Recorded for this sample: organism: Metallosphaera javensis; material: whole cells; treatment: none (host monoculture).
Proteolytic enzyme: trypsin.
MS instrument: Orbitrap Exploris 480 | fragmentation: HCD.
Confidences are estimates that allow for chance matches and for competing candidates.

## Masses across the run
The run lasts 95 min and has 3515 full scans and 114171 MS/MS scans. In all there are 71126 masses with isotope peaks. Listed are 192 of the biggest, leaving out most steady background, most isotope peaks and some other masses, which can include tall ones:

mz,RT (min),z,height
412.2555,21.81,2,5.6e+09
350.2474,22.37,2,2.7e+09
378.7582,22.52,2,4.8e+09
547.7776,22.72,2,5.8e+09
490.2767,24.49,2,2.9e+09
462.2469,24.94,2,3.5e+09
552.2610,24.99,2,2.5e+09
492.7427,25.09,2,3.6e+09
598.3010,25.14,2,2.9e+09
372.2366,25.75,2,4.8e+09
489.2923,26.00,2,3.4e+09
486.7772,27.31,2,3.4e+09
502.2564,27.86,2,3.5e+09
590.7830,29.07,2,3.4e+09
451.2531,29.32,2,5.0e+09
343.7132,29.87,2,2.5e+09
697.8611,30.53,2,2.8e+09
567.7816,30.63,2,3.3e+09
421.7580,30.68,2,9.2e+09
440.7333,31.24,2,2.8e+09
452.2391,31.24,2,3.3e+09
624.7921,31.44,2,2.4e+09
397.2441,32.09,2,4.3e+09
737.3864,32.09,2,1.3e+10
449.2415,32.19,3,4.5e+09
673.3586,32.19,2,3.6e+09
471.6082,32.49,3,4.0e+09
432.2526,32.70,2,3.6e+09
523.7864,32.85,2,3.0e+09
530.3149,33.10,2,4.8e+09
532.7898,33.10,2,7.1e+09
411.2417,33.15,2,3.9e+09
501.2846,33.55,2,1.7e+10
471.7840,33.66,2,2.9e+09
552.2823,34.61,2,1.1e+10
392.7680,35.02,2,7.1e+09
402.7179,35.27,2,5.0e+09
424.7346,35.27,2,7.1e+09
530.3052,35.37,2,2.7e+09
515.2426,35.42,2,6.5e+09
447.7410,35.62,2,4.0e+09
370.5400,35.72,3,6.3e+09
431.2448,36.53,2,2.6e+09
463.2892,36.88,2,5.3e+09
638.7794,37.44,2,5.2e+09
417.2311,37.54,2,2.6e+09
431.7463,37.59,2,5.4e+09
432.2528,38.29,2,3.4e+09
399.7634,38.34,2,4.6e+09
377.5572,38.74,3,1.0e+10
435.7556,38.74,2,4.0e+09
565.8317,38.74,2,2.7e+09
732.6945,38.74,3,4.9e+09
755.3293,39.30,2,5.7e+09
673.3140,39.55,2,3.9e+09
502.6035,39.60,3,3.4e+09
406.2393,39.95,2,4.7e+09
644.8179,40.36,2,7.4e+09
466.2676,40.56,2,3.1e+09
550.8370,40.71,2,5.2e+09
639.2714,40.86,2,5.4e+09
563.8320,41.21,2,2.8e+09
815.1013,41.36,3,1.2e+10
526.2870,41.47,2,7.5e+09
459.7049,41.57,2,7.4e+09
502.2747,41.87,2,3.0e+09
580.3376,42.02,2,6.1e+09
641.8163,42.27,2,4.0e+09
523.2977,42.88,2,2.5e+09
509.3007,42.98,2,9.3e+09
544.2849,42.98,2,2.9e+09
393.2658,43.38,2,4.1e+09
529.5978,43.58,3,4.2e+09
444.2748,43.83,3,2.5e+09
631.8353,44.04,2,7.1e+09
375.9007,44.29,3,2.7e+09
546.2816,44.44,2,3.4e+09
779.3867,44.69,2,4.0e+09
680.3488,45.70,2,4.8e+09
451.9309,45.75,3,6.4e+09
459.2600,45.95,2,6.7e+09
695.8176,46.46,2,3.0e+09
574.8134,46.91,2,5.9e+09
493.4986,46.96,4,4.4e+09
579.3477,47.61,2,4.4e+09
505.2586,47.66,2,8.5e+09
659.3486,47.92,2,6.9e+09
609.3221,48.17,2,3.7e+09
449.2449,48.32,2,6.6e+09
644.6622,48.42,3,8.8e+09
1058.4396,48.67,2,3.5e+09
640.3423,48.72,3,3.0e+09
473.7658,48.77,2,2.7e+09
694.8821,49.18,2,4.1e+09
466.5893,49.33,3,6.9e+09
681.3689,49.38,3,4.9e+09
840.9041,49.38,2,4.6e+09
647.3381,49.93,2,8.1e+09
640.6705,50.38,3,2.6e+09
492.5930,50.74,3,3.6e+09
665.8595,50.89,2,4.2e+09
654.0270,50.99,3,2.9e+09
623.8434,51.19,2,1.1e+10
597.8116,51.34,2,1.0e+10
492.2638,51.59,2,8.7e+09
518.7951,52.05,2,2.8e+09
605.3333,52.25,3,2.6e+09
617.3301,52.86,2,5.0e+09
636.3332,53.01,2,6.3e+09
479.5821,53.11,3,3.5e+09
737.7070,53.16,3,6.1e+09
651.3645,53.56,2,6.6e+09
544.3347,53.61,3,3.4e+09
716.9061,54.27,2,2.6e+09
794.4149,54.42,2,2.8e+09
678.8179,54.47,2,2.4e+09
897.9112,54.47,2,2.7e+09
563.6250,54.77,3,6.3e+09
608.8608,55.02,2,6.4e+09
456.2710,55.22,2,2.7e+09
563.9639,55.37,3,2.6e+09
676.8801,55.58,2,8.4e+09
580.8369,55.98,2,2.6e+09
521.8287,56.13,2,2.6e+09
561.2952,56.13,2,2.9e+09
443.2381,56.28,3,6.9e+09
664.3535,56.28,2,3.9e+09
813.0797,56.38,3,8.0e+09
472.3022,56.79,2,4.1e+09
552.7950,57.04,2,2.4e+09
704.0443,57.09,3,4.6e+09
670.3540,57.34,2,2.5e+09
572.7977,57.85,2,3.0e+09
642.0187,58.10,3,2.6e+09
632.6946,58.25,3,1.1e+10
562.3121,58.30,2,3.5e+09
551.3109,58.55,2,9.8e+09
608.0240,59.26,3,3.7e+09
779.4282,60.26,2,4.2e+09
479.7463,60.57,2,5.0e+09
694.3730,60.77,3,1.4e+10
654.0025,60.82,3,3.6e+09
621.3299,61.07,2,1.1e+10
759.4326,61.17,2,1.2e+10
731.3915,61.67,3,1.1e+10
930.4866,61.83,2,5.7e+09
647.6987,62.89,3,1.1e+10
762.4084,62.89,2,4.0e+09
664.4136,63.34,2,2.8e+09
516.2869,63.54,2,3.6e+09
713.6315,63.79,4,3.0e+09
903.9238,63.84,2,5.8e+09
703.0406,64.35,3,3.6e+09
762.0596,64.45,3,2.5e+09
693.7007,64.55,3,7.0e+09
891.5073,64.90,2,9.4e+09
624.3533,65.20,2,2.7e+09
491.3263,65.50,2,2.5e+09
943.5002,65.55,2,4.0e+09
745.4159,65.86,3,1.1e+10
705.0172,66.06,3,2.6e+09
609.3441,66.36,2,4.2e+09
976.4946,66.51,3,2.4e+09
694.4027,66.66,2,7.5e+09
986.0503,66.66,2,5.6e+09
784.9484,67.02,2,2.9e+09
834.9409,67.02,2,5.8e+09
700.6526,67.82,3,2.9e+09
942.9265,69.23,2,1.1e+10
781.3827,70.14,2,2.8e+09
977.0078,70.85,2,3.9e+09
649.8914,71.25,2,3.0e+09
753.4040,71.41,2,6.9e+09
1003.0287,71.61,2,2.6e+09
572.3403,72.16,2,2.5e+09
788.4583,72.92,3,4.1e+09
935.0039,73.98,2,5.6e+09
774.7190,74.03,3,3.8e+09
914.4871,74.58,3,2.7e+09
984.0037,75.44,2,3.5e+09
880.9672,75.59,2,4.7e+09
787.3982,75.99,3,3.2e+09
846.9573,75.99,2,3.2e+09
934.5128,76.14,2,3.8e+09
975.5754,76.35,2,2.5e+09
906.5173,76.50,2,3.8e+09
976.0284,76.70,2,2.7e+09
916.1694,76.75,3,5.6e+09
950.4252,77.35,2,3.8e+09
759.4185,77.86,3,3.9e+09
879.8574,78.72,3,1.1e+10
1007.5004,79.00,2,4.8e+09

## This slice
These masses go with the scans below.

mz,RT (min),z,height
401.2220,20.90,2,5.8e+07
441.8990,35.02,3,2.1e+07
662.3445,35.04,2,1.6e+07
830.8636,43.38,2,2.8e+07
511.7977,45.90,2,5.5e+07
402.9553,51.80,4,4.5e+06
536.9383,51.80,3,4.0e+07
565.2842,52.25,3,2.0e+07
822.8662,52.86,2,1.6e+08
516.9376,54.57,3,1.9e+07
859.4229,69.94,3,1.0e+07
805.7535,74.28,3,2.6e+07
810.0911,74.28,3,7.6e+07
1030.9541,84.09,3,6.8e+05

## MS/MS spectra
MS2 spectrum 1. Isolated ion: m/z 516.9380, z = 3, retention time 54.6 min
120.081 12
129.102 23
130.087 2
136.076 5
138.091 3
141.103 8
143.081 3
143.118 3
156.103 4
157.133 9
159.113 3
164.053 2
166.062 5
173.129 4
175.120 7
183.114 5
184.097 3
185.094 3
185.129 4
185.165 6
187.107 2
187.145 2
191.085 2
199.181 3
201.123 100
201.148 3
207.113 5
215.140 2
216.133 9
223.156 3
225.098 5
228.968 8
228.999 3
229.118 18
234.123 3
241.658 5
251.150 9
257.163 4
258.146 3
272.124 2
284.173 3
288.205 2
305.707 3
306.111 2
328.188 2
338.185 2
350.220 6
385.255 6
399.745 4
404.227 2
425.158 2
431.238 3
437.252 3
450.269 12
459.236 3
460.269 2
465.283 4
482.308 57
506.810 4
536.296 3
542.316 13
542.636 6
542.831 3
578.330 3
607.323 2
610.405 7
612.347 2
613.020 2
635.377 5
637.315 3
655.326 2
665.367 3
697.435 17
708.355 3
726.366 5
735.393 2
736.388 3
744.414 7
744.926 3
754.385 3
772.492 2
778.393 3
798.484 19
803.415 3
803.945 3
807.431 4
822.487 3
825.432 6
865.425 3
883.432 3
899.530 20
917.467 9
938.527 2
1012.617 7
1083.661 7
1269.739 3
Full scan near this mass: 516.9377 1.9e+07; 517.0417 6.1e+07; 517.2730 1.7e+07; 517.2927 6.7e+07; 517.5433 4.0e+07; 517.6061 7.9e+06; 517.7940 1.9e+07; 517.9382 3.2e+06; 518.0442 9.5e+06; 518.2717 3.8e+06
Proposed sequence: LSFGGGIGGGAMLFHK
Estimated confidence: toss-up
Assignments: 201.12 is b2; 129.10 is y1-H2O; 120.08 is immonium F; 917.47 is y9; 183.11 is b2-H2O; 173.13 is a2; 284.17 is y2; 431.24 is y3; 803.42 is b10; 459.24 is y9(2+); 338.19 is y5(2+); 130.09 is y1-NH3
Probably mixed in: DLVLHSMSVALTTSKPPLR (4+), giving 175.12 is y1; 229.12 is b2; 288.21 is y2; 328.19 is b3; 385.26 is y3; 482.31 is y4; 578.33 is b5; 610.41 is y5; 697.44 is y6; 798.48 is y7; 883.43 is b8; 899.53 is y8; 1012.62 is y9

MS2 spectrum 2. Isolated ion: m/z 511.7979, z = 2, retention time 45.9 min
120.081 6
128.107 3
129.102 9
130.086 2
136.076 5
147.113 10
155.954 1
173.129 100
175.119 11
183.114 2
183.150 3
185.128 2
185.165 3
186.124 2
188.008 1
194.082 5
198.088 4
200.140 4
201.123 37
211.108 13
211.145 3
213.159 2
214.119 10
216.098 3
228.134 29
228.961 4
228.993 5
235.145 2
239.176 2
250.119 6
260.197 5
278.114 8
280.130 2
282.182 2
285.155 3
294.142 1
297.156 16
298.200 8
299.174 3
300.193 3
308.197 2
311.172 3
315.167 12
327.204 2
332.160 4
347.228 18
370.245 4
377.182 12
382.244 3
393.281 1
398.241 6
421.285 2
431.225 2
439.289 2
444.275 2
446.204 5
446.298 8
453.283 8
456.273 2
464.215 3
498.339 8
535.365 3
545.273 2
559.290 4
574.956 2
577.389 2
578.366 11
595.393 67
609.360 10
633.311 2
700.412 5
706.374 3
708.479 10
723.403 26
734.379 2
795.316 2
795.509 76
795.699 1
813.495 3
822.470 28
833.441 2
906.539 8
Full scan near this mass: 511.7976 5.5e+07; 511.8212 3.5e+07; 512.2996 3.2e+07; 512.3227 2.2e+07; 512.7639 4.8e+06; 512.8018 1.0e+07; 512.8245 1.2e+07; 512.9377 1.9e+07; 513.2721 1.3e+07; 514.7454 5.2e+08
Proposed sequence: SLVNYVSLK
Estimated confidence: near certain
Assignments: 173.13 is a2; 201.12 is b2; 822.47 is y7; 723.40 is y6; 347.23 is y3; 377.18 is internal VNY; 147.11 is y1; 609.36 is y5; 129.10 is y1-H2O; 446.30 is y4; 136.08 is immonium Y; 260.20 is y2; 559.29 is b5-H2O; 706.37 is y6-NH3; 300.19 is b3; 464.22 is internal NYVS; 282.18 is b3-H2O; 183.11 is b2-H2O; 327.20 is internal LVN; 130.09 is y1-NH3
Probably mixed in: VQSLPPILR (2+), giving 175.12 is y1; 228.13 is b2; 315.17 is b3; 498.34 is y4; 595.39 is y5; 708.48 is y6; 795.51 is y7

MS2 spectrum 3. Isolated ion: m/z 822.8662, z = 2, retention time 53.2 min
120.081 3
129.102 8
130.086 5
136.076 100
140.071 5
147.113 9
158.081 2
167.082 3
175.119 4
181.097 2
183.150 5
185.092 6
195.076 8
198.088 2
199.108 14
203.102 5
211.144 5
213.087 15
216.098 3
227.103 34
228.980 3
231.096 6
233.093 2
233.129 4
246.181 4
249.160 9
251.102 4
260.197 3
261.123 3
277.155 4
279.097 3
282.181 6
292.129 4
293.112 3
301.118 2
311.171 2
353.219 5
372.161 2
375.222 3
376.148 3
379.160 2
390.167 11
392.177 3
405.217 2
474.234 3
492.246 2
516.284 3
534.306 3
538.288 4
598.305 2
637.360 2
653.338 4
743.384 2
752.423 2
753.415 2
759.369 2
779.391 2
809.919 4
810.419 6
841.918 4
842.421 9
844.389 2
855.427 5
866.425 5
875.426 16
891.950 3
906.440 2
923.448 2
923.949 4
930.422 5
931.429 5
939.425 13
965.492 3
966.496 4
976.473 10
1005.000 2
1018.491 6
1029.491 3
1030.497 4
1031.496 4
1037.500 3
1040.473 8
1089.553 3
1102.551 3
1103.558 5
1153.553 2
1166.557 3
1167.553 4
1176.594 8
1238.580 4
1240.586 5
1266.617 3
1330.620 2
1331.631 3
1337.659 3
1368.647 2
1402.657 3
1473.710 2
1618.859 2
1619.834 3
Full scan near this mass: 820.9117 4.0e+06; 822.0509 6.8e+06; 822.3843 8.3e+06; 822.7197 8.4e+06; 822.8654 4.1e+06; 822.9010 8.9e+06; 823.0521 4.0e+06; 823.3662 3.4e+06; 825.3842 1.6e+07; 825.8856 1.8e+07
Proposed sequence: YDQGYYSMVYEVK
Estimated confidence: near certain
Assignments: 136.08 is immonium Y; 147.11 is y1; 129.10 is y1-H2O; 1018.49 is y8; 130.09 is y1-NH3; 855.43 is y7; 538.29 is y4; 246.18 is y2; 1238.58 is y10; 251.10 is a2; 279.10 is b2; 375.22 is y3; 379.16 is a3; 637.36 is y5

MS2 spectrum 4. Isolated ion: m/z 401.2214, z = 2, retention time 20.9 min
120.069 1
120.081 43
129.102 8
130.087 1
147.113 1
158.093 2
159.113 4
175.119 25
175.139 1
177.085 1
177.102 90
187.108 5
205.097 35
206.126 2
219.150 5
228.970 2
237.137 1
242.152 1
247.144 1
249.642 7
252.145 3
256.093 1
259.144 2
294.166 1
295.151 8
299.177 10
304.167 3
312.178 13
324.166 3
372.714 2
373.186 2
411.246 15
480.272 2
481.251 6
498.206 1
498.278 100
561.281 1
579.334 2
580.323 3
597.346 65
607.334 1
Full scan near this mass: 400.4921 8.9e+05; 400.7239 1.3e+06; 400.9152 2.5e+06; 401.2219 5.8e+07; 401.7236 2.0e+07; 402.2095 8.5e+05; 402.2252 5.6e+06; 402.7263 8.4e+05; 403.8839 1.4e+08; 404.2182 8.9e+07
Proposed sequence: GFVSVHR
Estimated confidence: near certain
Assignments: 498.28 is y4; 177.10 is a2; 597.35 is y5; 120.08 is immonium F; 205.10 is b2; 175.12 is y1; 411.25 is y3; 312.18 is y2; 299.18 is y5(2+); 295.15 is y2-NH3; 249.64 is y4(2+); 481.25 is y4-NH3; 219.15 is internal FV-CO; 187.11 is internal VS; 159.11 is internal VS-CO; 580.32 is y5-NH3; 304.17 is b3; 324.17 is internal SVH; 480.27 is y4-H2O; 579.33 is y5-H2O; 158.09 is y1-NH3; 373.19 is b4-H2O; 372.71 is y6(2+); 247.14 is internal FV; 237.14 is internal VH; 294.17 is y2-H2O

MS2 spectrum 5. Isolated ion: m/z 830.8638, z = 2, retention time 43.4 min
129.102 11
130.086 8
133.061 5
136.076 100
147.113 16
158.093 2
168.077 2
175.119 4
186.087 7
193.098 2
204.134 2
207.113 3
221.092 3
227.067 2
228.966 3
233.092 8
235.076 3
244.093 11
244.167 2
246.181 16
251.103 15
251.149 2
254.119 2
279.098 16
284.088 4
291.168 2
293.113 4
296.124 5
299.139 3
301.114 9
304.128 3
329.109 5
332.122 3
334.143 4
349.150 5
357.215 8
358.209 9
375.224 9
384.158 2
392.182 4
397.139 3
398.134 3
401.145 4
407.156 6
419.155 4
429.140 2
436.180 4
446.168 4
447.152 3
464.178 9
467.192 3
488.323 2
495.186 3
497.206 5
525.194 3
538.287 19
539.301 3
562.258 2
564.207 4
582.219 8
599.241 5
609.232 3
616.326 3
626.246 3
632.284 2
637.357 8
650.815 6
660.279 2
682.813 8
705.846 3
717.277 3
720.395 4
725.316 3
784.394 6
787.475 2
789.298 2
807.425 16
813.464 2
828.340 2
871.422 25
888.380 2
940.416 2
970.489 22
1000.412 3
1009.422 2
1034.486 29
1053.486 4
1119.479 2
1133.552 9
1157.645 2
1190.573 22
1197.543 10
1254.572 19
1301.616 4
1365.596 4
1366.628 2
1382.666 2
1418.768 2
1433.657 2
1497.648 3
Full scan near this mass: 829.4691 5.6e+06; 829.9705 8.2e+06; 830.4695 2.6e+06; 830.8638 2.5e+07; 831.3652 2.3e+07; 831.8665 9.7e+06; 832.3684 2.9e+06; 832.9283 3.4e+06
Against scan 3, this peptide measures about 16.00 Da heavier. Shared peaks include that scan's b2, y1, y2, y3, y4 and y5. Moved by the same mass: scan 3's y7 to 871.42, y8 to 1034.49, y10 to 1254.57.
Proposed sequence: YDQGYYSM[Oxidation]VYEVK
Estimated confidence: near certain
Assignments: 136.08 is immonium Y; 1034.49 is y8; 871.42 is y7; 970.49 is y8-CH4SO; 1190.57 is y10-CH4SO; 538.29 is y4; 1254.57 is y10; 279.10 is b2; 246.18 is y2; 147.11 is y1; 807.43 is y7-CH4SO; 251.10 is a2; 129.10 is y1-H2O; 244.09 is internal DQ; 1197.54 is y9; 375.22 is y3; 301.11 is internal DQG; 1133.55 is y9-CH4SO; 464.18 is b4; 637.36 is y5; 130.09 is y1-NH3; 357.22 is y3-H2O; 682.81 is y11-H2O(2+); 186.09 is internal QG; 407.16 is b3; 784.39 is y6; 349.15 is internal QGY; 497.21 is internal YSM[Oxidation]V; 720.40 is y6-CH4SO; 334.14 is internal SM[Oxidation]V; 293.11 is internal YE; 392.18 is internal VYE; 446.17 is b4-H2O; 436.18 is a4; 1365.60 is y11-NH3; 447.15 is b4-NH3; 235.08 is internal SM[Oxidation]; 609.23 is b5-H2O; 221.09 is internal GY; 1497.65 is y12; 193.10 is internal GY-CO; 1433.66 is y12-CH4SO; 384.16 is internal GYY; 158.09 is internal QG-CO

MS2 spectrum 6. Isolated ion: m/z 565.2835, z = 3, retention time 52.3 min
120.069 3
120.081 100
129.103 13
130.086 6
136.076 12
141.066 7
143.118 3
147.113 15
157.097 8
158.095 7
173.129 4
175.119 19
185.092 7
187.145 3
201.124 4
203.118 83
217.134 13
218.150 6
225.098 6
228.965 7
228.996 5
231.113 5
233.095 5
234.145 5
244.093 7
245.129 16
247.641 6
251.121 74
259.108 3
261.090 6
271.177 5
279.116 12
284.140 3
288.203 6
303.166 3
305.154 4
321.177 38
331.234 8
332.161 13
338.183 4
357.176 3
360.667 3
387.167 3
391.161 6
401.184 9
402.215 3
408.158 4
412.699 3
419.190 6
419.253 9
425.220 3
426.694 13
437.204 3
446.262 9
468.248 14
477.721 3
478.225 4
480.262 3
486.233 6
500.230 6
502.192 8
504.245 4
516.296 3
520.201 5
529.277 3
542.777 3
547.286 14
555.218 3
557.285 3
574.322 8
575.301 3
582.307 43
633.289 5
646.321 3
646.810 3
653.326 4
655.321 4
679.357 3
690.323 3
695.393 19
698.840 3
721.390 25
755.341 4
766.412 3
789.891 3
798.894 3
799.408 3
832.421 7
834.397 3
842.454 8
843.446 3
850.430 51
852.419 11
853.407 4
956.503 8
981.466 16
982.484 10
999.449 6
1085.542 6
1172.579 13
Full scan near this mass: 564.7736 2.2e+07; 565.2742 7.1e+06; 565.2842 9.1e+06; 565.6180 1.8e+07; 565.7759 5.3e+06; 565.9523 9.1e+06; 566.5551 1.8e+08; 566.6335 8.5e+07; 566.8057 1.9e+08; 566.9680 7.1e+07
Proposed sequence: PSLSHSENFLYMIR
Estimated confidence: near certain
Assignments: 120.08 is immonium F; 582.31 is y4; 175.12 is y1; 695.39 is y5; 426.69 is b8(2+); 1172.58 is y9; 136.08 is immonium Y; 842.45 is y6; 956.50 is y7; 157.10 is a2; 185.09 is b2; 158.10 is y1-NH3; 391.16 is internal ENF; 1085.54 is y8; 999.45 is b9; 500.23 is b9(2+); 288.20 is y2; 271.18 is y2-NH3; 504.25 is internal ENFL; 338.18 is internal LSH; 305.15 is b6(2+); 655.32 is y10(2+); 646.81 is y10-NH3(2+); 646.32 is y10-H2O(2+); 690.32 is y11-NH3(2+); 402.22 is y3-NH3; 360.67 is b7-H2O(2+); 798.89 is y13(2+); 789.89 is y13-H2O(2+); 698.84 is y11(2+)

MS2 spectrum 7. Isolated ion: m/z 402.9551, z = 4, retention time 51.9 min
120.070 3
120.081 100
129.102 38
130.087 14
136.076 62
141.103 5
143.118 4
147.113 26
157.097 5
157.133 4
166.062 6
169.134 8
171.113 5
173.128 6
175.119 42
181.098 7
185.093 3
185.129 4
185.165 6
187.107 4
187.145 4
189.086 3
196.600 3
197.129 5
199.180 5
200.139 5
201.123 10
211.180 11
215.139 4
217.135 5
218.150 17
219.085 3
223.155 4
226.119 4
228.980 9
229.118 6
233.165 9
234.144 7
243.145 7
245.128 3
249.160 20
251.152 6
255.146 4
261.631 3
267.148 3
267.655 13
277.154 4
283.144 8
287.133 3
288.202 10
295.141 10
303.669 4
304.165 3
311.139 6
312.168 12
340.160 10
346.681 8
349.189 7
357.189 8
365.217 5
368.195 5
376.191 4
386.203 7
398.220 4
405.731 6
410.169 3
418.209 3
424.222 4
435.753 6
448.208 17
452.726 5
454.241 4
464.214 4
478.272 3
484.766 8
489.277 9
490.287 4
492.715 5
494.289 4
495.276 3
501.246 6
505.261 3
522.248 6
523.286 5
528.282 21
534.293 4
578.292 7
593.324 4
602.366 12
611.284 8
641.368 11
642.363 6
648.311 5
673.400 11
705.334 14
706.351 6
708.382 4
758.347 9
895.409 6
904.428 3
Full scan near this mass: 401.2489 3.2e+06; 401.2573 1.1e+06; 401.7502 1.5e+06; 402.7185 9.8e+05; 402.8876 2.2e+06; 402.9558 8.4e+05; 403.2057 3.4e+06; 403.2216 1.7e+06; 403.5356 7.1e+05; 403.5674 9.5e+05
Proposed sequence: KGGNPFIHFFDMAK
Estimated confidence: near certain
Assignments: 120.08 is immonium F; 129.10 is y1-H2O; 147.11 is y1; 218.15 is y2; 448.21 is y7(2+); 130.09 is y1-NH3; 340.16 is b4-NH3; 201.12 is y2-NH3; 758.35 is y6; 357.19 is b4; 611.28 is y5; 349.19 is y3; 578.29 is y9(2+); 243.15 is b3; 895.41 is y7; 200.14 is y2-H2O; 398.22 is internal FIH; 464.21 is y4; 226.12 is b3-NH3; 454.24 is b5; 418.21 is y10(3+); 410.17 is internal FFD

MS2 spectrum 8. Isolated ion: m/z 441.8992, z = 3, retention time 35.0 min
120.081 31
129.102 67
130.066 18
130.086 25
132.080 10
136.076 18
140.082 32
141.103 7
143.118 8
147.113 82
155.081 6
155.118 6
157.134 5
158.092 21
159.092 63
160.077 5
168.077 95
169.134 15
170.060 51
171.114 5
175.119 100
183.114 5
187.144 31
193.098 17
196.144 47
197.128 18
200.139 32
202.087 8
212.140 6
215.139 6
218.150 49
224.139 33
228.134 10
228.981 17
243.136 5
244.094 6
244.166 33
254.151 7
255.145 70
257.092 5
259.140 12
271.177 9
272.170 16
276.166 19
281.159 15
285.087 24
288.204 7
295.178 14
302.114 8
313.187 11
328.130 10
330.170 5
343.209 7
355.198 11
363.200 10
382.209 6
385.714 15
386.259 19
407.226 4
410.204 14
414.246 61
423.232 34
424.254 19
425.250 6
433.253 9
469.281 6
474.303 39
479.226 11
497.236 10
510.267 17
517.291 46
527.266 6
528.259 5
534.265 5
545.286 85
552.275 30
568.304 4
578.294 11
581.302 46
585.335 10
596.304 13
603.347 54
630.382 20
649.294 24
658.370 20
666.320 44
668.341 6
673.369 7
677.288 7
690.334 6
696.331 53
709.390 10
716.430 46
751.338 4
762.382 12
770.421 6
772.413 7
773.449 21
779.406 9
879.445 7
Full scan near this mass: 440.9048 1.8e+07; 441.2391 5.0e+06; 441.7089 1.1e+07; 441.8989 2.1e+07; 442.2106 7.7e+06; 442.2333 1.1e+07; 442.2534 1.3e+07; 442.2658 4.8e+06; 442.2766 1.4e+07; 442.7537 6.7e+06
Proposed sequence: RVSAMLNEFTR
Estimated confidence: near certain
Assignments: 175.12 is y1; 545.29 is b5; 414.25 is b4; 517.29 is a5; 666.32 is y5; 423.23 is y3; 120.08 is b2-NH3(2+); 552.28 is y4; 649.29 is y5-NH3; 158.09 is y1-NH3; 658.37 is b6; 276.17 is y2; 762.38 is y6-NH3; 259.14 is y2-NH3; 779.41 is y6; 343.21 is b3; 772.41 is b7; 528.26 is b5-NH3; 534.27 is y4-H2O
Probably mixed in: WDAFSTR (2+), giving 302.11 is b2; 363.20 is y3; 510.27 is y4; 581.30 is y5; 696.33 is y6

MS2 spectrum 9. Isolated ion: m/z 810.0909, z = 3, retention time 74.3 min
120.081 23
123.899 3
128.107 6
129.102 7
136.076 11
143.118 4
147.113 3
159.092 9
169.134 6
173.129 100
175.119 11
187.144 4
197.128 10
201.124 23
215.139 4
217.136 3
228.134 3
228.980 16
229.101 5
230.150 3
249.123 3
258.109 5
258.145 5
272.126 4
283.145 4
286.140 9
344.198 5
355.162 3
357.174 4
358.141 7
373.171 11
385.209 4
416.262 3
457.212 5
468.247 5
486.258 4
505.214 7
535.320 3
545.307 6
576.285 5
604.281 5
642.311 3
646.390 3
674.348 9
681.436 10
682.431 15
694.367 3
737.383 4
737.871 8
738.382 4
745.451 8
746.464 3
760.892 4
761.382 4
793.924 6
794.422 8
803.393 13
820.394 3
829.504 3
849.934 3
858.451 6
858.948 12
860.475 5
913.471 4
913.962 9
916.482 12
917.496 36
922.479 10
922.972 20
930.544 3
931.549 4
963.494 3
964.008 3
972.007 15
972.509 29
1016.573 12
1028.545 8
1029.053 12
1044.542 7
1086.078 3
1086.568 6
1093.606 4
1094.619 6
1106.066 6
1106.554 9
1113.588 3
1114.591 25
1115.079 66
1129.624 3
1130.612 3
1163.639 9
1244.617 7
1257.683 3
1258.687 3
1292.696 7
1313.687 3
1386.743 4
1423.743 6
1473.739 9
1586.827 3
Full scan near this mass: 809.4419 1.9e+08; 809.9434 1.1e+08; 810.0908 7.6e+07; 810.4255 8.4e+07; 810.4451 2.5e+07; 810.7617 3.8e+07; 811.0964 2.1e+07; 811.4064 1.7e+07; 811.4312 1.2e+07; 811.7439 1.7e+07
Proposed sequence: TVGDIVQEISK[Methyl]EAQIEEEQIR
Estimated confidence: very likely
Assignments: 173.13 is a2; 972.51 is y16(2+) M+1; 1114.59 is y19(2+); 201.12 is b2; 922.97 is y15(2+) M+1; 972.01 is y16(2+); 803.39 is y6; 916.48 is y7; 1029.05 is y17(2+) M+1; 858.95 is y14(2+) M+1; 373.17 is b4; 175.12 is y1; 922.48 is y15(2+); 1473.74 is y12; 913.96 is y15-NH3(2+); 286.14 is internal GDI; 674.35 is y5; 1028.55 is y17(2+); 794.42 is y13(2+) M+1; 1044.54 is y8; 1244.62 is y10; 793.92 is y13(2+); 545.31 is y4; 1106.07 is y19-NH3(2+); 858.45 is y14(2+); 258.15 is b3; 468.25 is b5-H2O; 486.26 is b5; 913.47 is y15-H2O(2+); 737.38 is y12(2+); 1386.74 is y11; 385.21 is internal VGDI; 272.13 is internal VGD; 1586.83 is y13; 963.49 is y16-NH3(2+); 230.15 is a3; 416.26 is y3; 849.93 is y14-NH3(2+); 1086.08 is y18(2+); 1313.69 is b12; 355.16 is b4-H2O

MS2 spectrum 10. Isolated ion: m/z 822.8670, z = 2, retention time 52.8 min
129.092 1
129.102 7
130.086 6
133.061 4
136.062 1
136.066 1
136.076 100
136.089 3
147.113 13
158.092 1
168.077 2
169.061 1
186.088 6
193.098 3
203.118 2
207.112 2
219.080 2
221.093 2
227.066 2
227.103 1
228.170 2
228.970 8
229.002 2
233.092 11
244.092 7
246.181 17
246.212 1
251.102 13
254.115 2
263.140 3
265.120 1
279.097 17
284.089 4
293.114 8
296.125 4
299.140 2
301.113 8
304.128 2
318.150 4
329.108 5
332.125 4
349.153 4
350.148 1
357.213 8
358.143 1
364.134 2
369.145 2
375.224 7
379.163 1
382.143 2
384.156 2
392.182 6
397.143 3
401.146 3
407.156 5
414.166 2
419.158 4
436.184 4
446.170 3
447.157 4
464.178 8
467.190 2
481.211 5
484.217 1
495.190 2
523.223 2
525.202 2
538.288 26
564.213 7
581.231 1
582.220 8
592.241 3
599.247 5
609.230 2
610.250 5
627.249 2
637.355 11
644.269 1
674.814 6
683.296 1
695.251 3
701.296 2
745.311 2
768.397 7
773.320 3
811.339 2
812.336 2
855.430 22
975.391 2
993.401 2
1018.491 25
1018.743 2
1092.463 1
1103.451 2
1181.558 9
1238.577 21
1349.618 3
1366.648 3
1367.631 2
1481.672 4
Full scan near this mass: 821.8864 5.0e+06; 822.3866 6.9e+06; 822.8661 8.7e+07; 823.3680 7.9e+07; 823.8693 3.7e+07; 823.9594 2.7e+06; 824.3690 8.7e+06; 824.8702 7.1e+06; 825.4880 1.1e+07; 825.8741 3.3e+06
Same precursor as scan 3 and at about the same time. Shared peaks include scan 3's y1, y2, y3, y4, y5, y7, y8 and y10.
Proposed sequence: YDQGYYSMVYEVK
Estimated confidence: near certain
Assignments: 136.08 is immonium Y; 538.29 is y4; 1018.49 is y8; 855.43 is y7; 1238.58 is y10; 246.18 is y2; 279.10 is b2; 251.10 is a2; 147.11 is y1; 637.36 is y5; 1181.56 is y9; 301.11 is internal DQG; 464.18 is b4; 357.21 is y3-H2O; 293.11 is internal YE; 375.22 is y3; 129.10 is y1-H2O; 768.40 is y6; 244.09 is internal DQ; 392.18 is internal VYE; 674.81 is y11-H2O(2+); 186.09 is internal QG; 130.09 is y1-NH3; 407.16 is b3; 481.21 is internal YSMV; 349.15 is internal QGY; 436.18 is a4; 318.15 is internal SMV; 1481.67 is y12; 1349.62 is y11-NH3; 446.17 is b4-H2O; 263.14 is internal VY; 1366.65 is y11; 193.10 is internal GY-CO; 219.08 is internal SM; 523.22 is internal MVYE; 609.23 is b5-H2O; 364.13 is internal YSM-H2O; 382.14 is internal YSM; 228.17 is y2-H2O; 414.17 is internal YYS; 221.09 is internal GY; 384.16 is internal GYY; 265.12 is internal YE-CO; 158.09 is internal QG-CO; 379.16 is a3

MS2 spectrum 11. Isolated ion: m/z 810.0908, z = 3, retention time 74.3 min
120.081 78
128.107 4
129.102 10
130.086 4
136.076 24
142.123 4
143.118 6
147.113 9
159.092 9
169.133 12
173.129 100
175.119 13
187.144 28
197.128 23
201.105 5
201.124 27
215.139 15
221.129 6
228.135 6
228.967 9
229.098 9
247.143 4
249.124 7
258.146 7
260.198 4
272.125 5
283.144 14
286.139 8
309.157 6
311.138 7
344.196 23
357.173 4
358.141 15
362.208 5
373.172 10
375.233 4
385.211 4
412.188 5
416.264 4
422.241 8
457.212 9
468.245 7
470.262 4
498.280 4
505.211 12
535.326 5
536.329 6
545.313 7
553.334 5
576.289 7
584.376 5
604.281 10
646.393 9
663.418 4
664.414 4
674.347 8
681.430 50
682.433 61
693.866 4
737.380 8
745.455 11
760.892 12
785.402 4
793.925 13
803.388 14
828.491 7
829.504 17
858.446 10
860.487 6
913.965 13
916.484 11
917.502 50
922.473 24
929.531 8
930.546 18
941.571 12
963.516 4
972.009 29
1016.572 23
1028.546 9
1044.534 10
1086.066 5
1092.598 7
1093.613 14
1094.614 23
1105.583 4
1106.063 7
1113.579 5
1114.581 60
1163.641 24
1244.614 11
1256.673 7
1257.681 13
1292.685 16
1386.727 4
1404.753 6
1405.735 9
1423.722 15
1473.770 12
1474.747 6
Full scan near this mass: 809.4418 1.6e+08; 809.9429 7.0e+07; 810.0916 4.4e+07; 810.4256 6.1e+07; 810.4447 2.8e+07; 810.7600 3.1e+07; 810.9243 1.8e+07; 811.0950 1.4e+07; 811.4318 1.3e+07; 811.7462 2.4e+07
The same precursor as scan 9 and at about the same time. The peaks in common include scan 9's y12(2+), y13(2+), y14(2+), y15(2+), y16(2+), y17(2+), y18(2+) and y19(2+).
Proposed sequence: TVGDIVQEISK[Methyl]EAQIEEEQIR
Estimated confidence: very likely
Assignments: 173.13 is a2; 1114.58 is y19(2+); 972.01 is y16(2+); 201.12 is b2; 922.47 is y15(2+); 803.39 is y6; 793.93 is y13(2+); 913.97 is y15-NH3(2+); 175.12 is y1; 1473.77 is y12; 916.48 is y7; 1244.61 is y10; 373.17 is b4; 1044.53 is y8; 858.45 is y14(2+); 1028.55 is y17(2+); 737.38 is y12(2+); 286.14 is internal GDI; 674.35 is y5; 1106.06 is y19-NH3(2+); 545.31 is y4; 468.25 is b5-H2O; 258.15 is b3; 1086.07 is y18(2+); 272.13 is internal VGD; 785.40 is y13-NH3(2+); 1386.73 is y11; 1105.58 is y19-H2O(2+); 470.26 is internal IVQE; 693.87 is y11(2+); 385.21 is internal VGDI; 416.26 is y3

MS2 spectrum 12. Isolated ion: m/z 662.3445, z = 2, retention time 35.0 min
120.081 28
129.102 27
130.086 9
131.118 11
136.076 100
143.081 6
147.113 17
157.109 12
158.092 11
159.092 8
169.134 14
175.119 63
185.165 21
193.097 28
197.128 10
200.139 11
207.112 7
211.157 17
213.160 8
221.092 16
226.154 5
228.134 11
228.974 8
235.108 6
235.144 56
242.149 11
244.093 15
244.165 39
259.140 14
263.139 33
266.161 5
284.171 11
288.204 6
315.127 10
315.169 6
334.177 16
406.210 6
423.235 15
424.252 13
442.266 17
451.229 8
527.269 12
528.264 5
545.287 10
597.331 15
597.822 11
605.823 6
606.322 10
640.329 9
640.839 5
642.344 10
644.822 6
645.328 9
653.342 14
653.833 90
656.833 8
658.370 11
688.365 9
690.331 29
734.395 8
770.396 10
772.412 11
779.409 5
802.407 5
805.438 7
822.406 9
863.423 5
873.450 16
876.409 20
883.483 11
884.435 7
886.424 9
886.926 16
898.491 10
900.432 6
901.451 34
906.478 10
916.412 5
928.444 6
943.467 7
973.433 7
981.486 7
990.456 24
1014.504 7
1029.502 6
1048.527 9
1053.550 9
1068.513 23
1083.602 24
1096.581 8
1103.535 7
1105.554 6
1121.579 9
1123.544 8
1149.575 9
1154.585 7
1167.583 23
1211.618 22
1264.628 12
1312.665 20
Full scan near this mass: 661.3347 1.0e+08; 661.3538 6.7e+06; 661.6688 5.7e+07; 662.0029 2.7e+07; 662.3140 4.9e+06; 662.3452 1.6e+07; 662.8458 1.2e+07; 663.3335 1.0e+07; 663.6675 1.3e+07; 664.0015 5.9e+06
Same neutral mass as scan 8, at another charge and at about the same time. The peaks in common include that scan's b5, b6, b7, y1, y3 and y6.
Proposed sequence: RVSAMLNEFTR
Estimated confidence: near certain
Assignments: 653.83 is parent-NH3(2+); 175.12 is y1; 901.45 is b8; 120.08 is immonium F; 1068.51 is y9; 1167.58 is y10; 423.24 is y3; 653.34 is parent-H2O(2+); 259.14 is y2-NH3; 157.11 is y1-H2O; 772.41 is b7; 158.09 is y1-NH3; 658.37 is b6; 545.29 is b5; 1048.53 is b9; 1121.58 is a10; 1149.58 is b10; 451.23 is b8(2+); 884.44 is b8-NH3; 981.49 is y8; 406.21 is y3-NH3; 779.41 is y6; 528.26 is b5-NH3

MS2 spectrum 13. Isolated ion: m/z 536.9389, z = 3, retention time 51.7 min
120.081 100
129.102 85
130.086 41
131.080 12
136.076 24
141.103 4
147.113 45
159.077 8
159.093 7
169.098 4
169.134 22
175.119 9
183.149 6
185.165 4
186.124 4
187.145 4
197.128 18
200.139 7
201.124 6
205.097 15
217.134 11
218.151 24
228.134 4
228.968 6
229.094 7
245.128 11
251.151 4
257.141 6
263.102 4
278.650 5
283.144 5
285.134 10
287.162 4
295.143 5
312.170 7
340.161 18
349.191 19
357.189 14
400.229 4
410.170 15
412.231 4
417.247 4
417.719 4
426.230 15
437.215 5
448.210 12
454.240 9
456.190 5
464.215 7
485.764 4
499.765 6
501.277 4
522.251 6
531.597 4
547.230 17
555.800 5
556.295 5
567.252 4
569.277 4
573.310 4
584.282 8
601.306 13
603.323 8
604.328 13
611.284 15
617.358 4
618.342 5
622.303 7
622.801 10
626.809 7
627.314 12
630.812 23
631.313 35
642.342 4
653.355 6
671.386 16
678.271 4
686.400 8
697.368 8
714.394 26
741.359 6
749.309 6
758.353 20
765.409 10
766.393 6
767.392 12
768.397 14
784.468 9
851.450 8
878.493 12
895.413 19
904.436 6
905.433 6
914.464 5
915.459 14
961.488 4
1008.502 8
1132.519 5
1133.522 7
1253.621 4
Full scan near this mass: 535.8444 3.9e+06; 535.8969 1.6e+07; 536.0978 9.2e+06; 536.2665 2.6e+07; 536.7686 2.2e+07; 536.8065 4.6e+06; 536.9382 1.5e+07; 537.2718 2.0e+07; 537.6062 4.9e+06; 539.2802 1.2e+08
The same neutral mass as scan 7, in a different charge state and at about the same time. Shared peaks include scan 7's y1, y2, y3, y4, y5, y6, y7 and y7(2+).
Proposed sequence: KGGNPFIHFFDMAK
Estimated confidence: near certain
Assignments: 120.08 is immonium F; 129.10 is y1-H2O; 147.11 is y1; 130.09 is y1-NH3; 714.39 is b7; 218.15 is y2; 630.81 is b11(2+); 758.35 is y6; 895.41 is y7; 349.19 is y3; 340.16 is b4-NH3; 547.23 is internal HFFD; 410.17 is internal FFD; 611.28 is y5; 426.23 is b8(2+); 357.19 is b4; 601.31 is b6; 448.21 is y7(2+); 217.13 is internal PF-CO; 245.13 is internal PF; 622.80 is b11-NH3(2+) M+1; 285.13 is internal HF; 454.24 is b5; 697.37 is b7-NH3; 584.28 is b6-NH3; 1008.50 is y8; 851.45 is b8; 686.40 is a7; 464.22 is y4; 626.81 is y10(2+); 622.30 is b11-NH3(2+); 229.09 is internal GGN; 200.14 is y2-H2O; 201.12 is y2-NH3; 257.14 is internal HF-CO; 499.77 is b9(2+); 437.22 is b5-NH3; 295.14 is internal FF; 569.28 is y9-H2O(2+); 417.72 is b8-NH3(2+); 169.10 is b2-NH3; 642.34 is internal PFIHF; 251.15 is internal IH; 186.12 is b2; 263.10 is internal FD
Probably mixed in: FGVPVMGHIGLTPQR (3+), giving 175.12 is y1; 205.10 is b2; 400.23 is y3; 501.28 is y4; 671.39 is y6; 784.47 is y7

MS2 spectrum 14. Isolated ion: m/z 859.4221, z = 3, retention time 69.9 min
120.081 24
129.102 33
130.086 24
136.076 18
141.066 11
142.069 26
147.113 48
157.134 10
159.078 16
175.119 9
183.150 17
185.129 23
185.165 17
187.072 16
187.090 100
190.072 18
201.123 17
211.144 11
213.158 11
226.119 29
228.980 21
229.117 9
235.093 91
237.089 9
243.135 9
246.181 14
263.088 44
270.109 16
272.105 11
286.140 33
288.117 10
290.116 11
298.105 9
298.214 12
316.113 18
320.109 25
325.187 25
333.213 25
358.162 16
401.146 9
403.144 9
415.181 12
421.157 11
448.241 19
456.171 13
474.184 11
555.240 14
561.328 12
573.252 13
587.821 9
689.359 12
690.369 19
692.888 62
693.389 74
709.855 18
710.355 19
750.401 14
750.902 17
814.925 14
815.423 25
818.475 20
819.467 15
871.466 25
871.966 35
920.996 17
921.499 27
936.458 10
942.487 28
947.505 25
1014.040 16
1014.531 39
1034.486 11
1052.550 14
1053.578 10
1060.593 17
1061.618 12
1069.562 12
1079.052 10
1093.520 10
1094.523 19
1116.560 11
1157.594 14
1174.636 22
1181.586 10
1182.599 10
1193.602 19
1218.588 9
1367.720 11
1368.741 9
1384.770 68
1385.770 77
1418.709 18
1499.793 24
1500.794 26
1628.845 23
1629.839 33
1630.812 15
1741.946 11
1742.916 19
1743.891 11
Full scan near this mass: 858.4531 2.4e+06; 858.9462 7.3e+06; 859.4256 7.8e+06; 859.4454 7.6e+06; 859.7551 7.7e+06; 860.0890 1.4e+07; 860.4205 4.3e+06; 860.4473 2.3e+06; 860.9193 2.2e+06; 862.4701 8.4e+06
Proposed sequence: no peptide assigned

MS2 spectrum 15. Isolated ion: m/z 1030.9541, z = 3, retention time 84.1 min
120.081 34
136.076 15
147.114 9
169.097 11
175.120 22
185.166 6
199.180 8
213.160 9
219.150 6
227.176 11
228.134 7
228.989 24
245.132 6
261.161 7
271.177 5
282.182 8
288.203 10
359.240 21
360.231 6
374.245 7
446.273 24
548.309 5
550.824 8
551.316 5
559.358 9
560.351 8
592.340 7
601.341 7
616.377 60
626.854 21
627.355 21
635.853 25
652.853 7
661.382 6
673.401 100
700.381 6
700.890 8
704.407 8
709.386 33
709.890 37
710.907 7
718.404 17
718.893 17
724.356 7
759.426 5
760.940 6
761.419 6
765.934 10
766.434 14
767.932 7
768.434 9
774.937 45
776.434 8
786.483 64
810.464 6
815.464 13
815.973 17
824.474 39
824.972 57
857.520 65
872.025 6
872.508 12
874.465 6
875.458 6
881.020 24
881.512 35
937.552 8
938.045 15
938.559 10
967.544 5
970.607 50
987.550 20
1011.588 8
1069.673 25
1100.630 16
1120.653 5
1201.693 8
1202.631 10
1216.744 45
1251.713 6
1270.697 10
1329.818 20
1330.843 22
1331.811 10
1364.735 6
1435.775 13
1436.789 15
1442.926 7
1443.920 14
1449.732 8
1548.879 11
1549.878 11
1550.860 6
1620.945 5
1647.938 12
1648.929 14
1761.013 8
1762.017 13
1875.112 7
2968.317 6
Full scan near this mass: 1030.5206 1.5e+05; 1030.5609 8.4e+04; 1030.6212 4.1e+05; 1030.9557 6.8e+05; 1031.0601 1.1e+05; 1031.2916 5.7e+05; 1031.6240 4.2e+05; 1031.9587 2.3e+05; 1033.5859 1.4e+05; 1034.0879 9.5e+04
Proposed sequence: ESSLTRSLILTSFLVLIFVLAIGGLSALR isolated at M+1
Estimated confidence: near certain
Assignments: 673.40 is y7; 857.52 is y9; 786.48 is y8; 616.38 is y6; 824.97 is b15(2+) M+1; 970.61 is y10; 774.94 is b14(2+); 1216.74 is y12; 824.47 is b15(2+); 709.89 is b13-NH3(2+); 120.08 is immonium F; 709.39 is b13-H2O(2+); 1069.67 is y11; 635.85 is b12-H2O(2+); 446.27 is y4; 881.02 is b16(2+); 175.12 is y1; 359.24 is y3; 1329.82 is y13; 987.55 is b9; 718.40 is b13(2+); 1100.63 is b10; 1436.79 is b13 M+1; 1648.93 is b15 M+1; 1443.92 is y14 M+1; 766.43 is b14-NH3(2+); 1435.78 is b13; 1762.02 is b16 M+1; 815.46 is b15-H2O(2+); 1647.94 is b15; 872.51 is b16-NH3(2+); 1549.88 is b14 M+1; 227.18 is internal LI; 1548.88 is b14; 288.20 is y2; 765.93 is b14-H2O(2+); 1270.70 is b12-H2O; 213.16 is internal LV; 559.36 is y5; 937.55 is b17(2+); 199.18 is internal LI-CO; 1761.01 is b16; 1201.69 is b11; 550.82 is b10(2+); 1442.93 is y14; 601.34 is b11(2+); 374.25 is internal LIF; 228.13 is internal IGG; 592.34 is b11-H2O(2+); 261.16 is internal FL; 360.23 is internal FLV; 185.17 is internal LV-CO; 874.47 is b8; 271.18 is y2-NH3

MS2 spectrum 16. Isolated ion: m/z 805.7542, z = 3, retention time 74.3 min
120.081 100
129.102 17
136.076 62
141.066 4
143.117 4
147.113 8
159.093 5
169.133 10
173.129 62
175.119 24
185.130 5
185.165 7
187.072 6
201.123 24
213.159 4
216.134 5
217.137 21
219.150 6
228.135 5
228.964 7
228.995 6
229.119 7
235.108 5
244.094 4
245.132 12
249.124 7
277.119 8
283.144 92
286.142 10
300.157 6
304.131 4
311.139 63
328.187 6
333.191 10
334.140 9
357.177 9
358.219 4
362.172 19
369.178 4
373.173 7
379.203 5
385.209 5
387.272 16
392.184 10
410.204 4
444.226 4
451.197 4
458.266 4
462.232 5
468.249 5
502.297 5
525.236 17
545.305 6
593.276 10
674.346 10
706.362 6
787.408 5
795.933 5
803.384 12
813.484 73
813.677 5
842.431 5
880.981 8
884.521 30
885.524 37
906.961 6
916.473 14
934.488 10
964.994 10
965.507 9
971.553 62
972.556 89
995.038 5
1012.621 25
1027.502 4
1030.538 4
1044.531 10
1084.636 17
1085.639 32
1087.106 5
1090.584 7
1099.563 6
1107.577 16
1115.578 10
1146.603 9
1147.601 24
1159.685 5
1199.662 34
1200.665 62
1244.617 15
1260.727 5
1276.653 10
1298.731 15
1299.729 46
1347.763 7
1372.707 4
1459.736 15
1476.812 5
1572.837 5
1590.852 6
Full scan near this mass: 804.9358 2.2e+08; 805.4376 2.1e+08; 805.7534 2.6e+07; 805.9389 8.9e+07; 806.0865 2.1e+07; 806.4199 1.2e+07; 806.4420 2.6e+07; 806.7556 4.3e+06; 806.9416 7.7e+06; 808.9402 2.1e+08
Proposed sequence: TVGDIVQEISKEAQIEEEQIR isolated at M+1
Estimated confidence: near certain
Assignments: 173.13 is a2; 201.12 is b2; 175.12 is y1; 1107.58 is y19(2+); 1459.74 is y12; 1244.62 is y10; 916.47 is y7; 803.38 is y6; 1044.53 is y8; 1115.58 is y9; 964.99 is y16(2+); 674.35 is y5; 373.17 is b4; 545.31 is y4; 906.96 is y15-NH3(2+); 1572.84 is y13; 842.43 is b8; 468.25 is b5-H2O; 1372.71 is y11; 1027.50 is y8-NH3

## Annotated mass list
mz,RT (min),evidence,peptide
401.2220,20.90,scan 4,GFVSVHR
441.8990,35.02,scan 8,RVSAMLNEFTR
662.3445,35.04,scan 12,RVSAMLNEFTR
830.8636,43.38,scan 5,YDQGYYSM[Oxidation]VYEVK
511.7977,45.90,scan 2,SLVNYVSLK
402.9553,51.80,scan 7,KGGNPFIHFFDMAK
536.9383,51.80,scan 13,KGGNPFIHFFDMAK
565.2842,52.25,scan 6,PSLSHSENFLYMIR
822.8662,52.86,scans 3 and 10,YDQGYYSMVYEVK
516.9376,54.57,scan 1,LSFGGGIGGGAMLFHK (uncertain)
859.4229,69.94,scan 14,unassigned
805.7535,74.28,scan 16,TVGDIVQEISKEAQIEEEQIR isolated at M+1
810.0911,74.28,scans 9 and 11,TVGDIVQEISK[Methyl]EAQIEEEQIR
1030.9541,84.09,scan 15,ESSLTRSLILTSFLVLIFVLAIGGLSALR isolated at M+1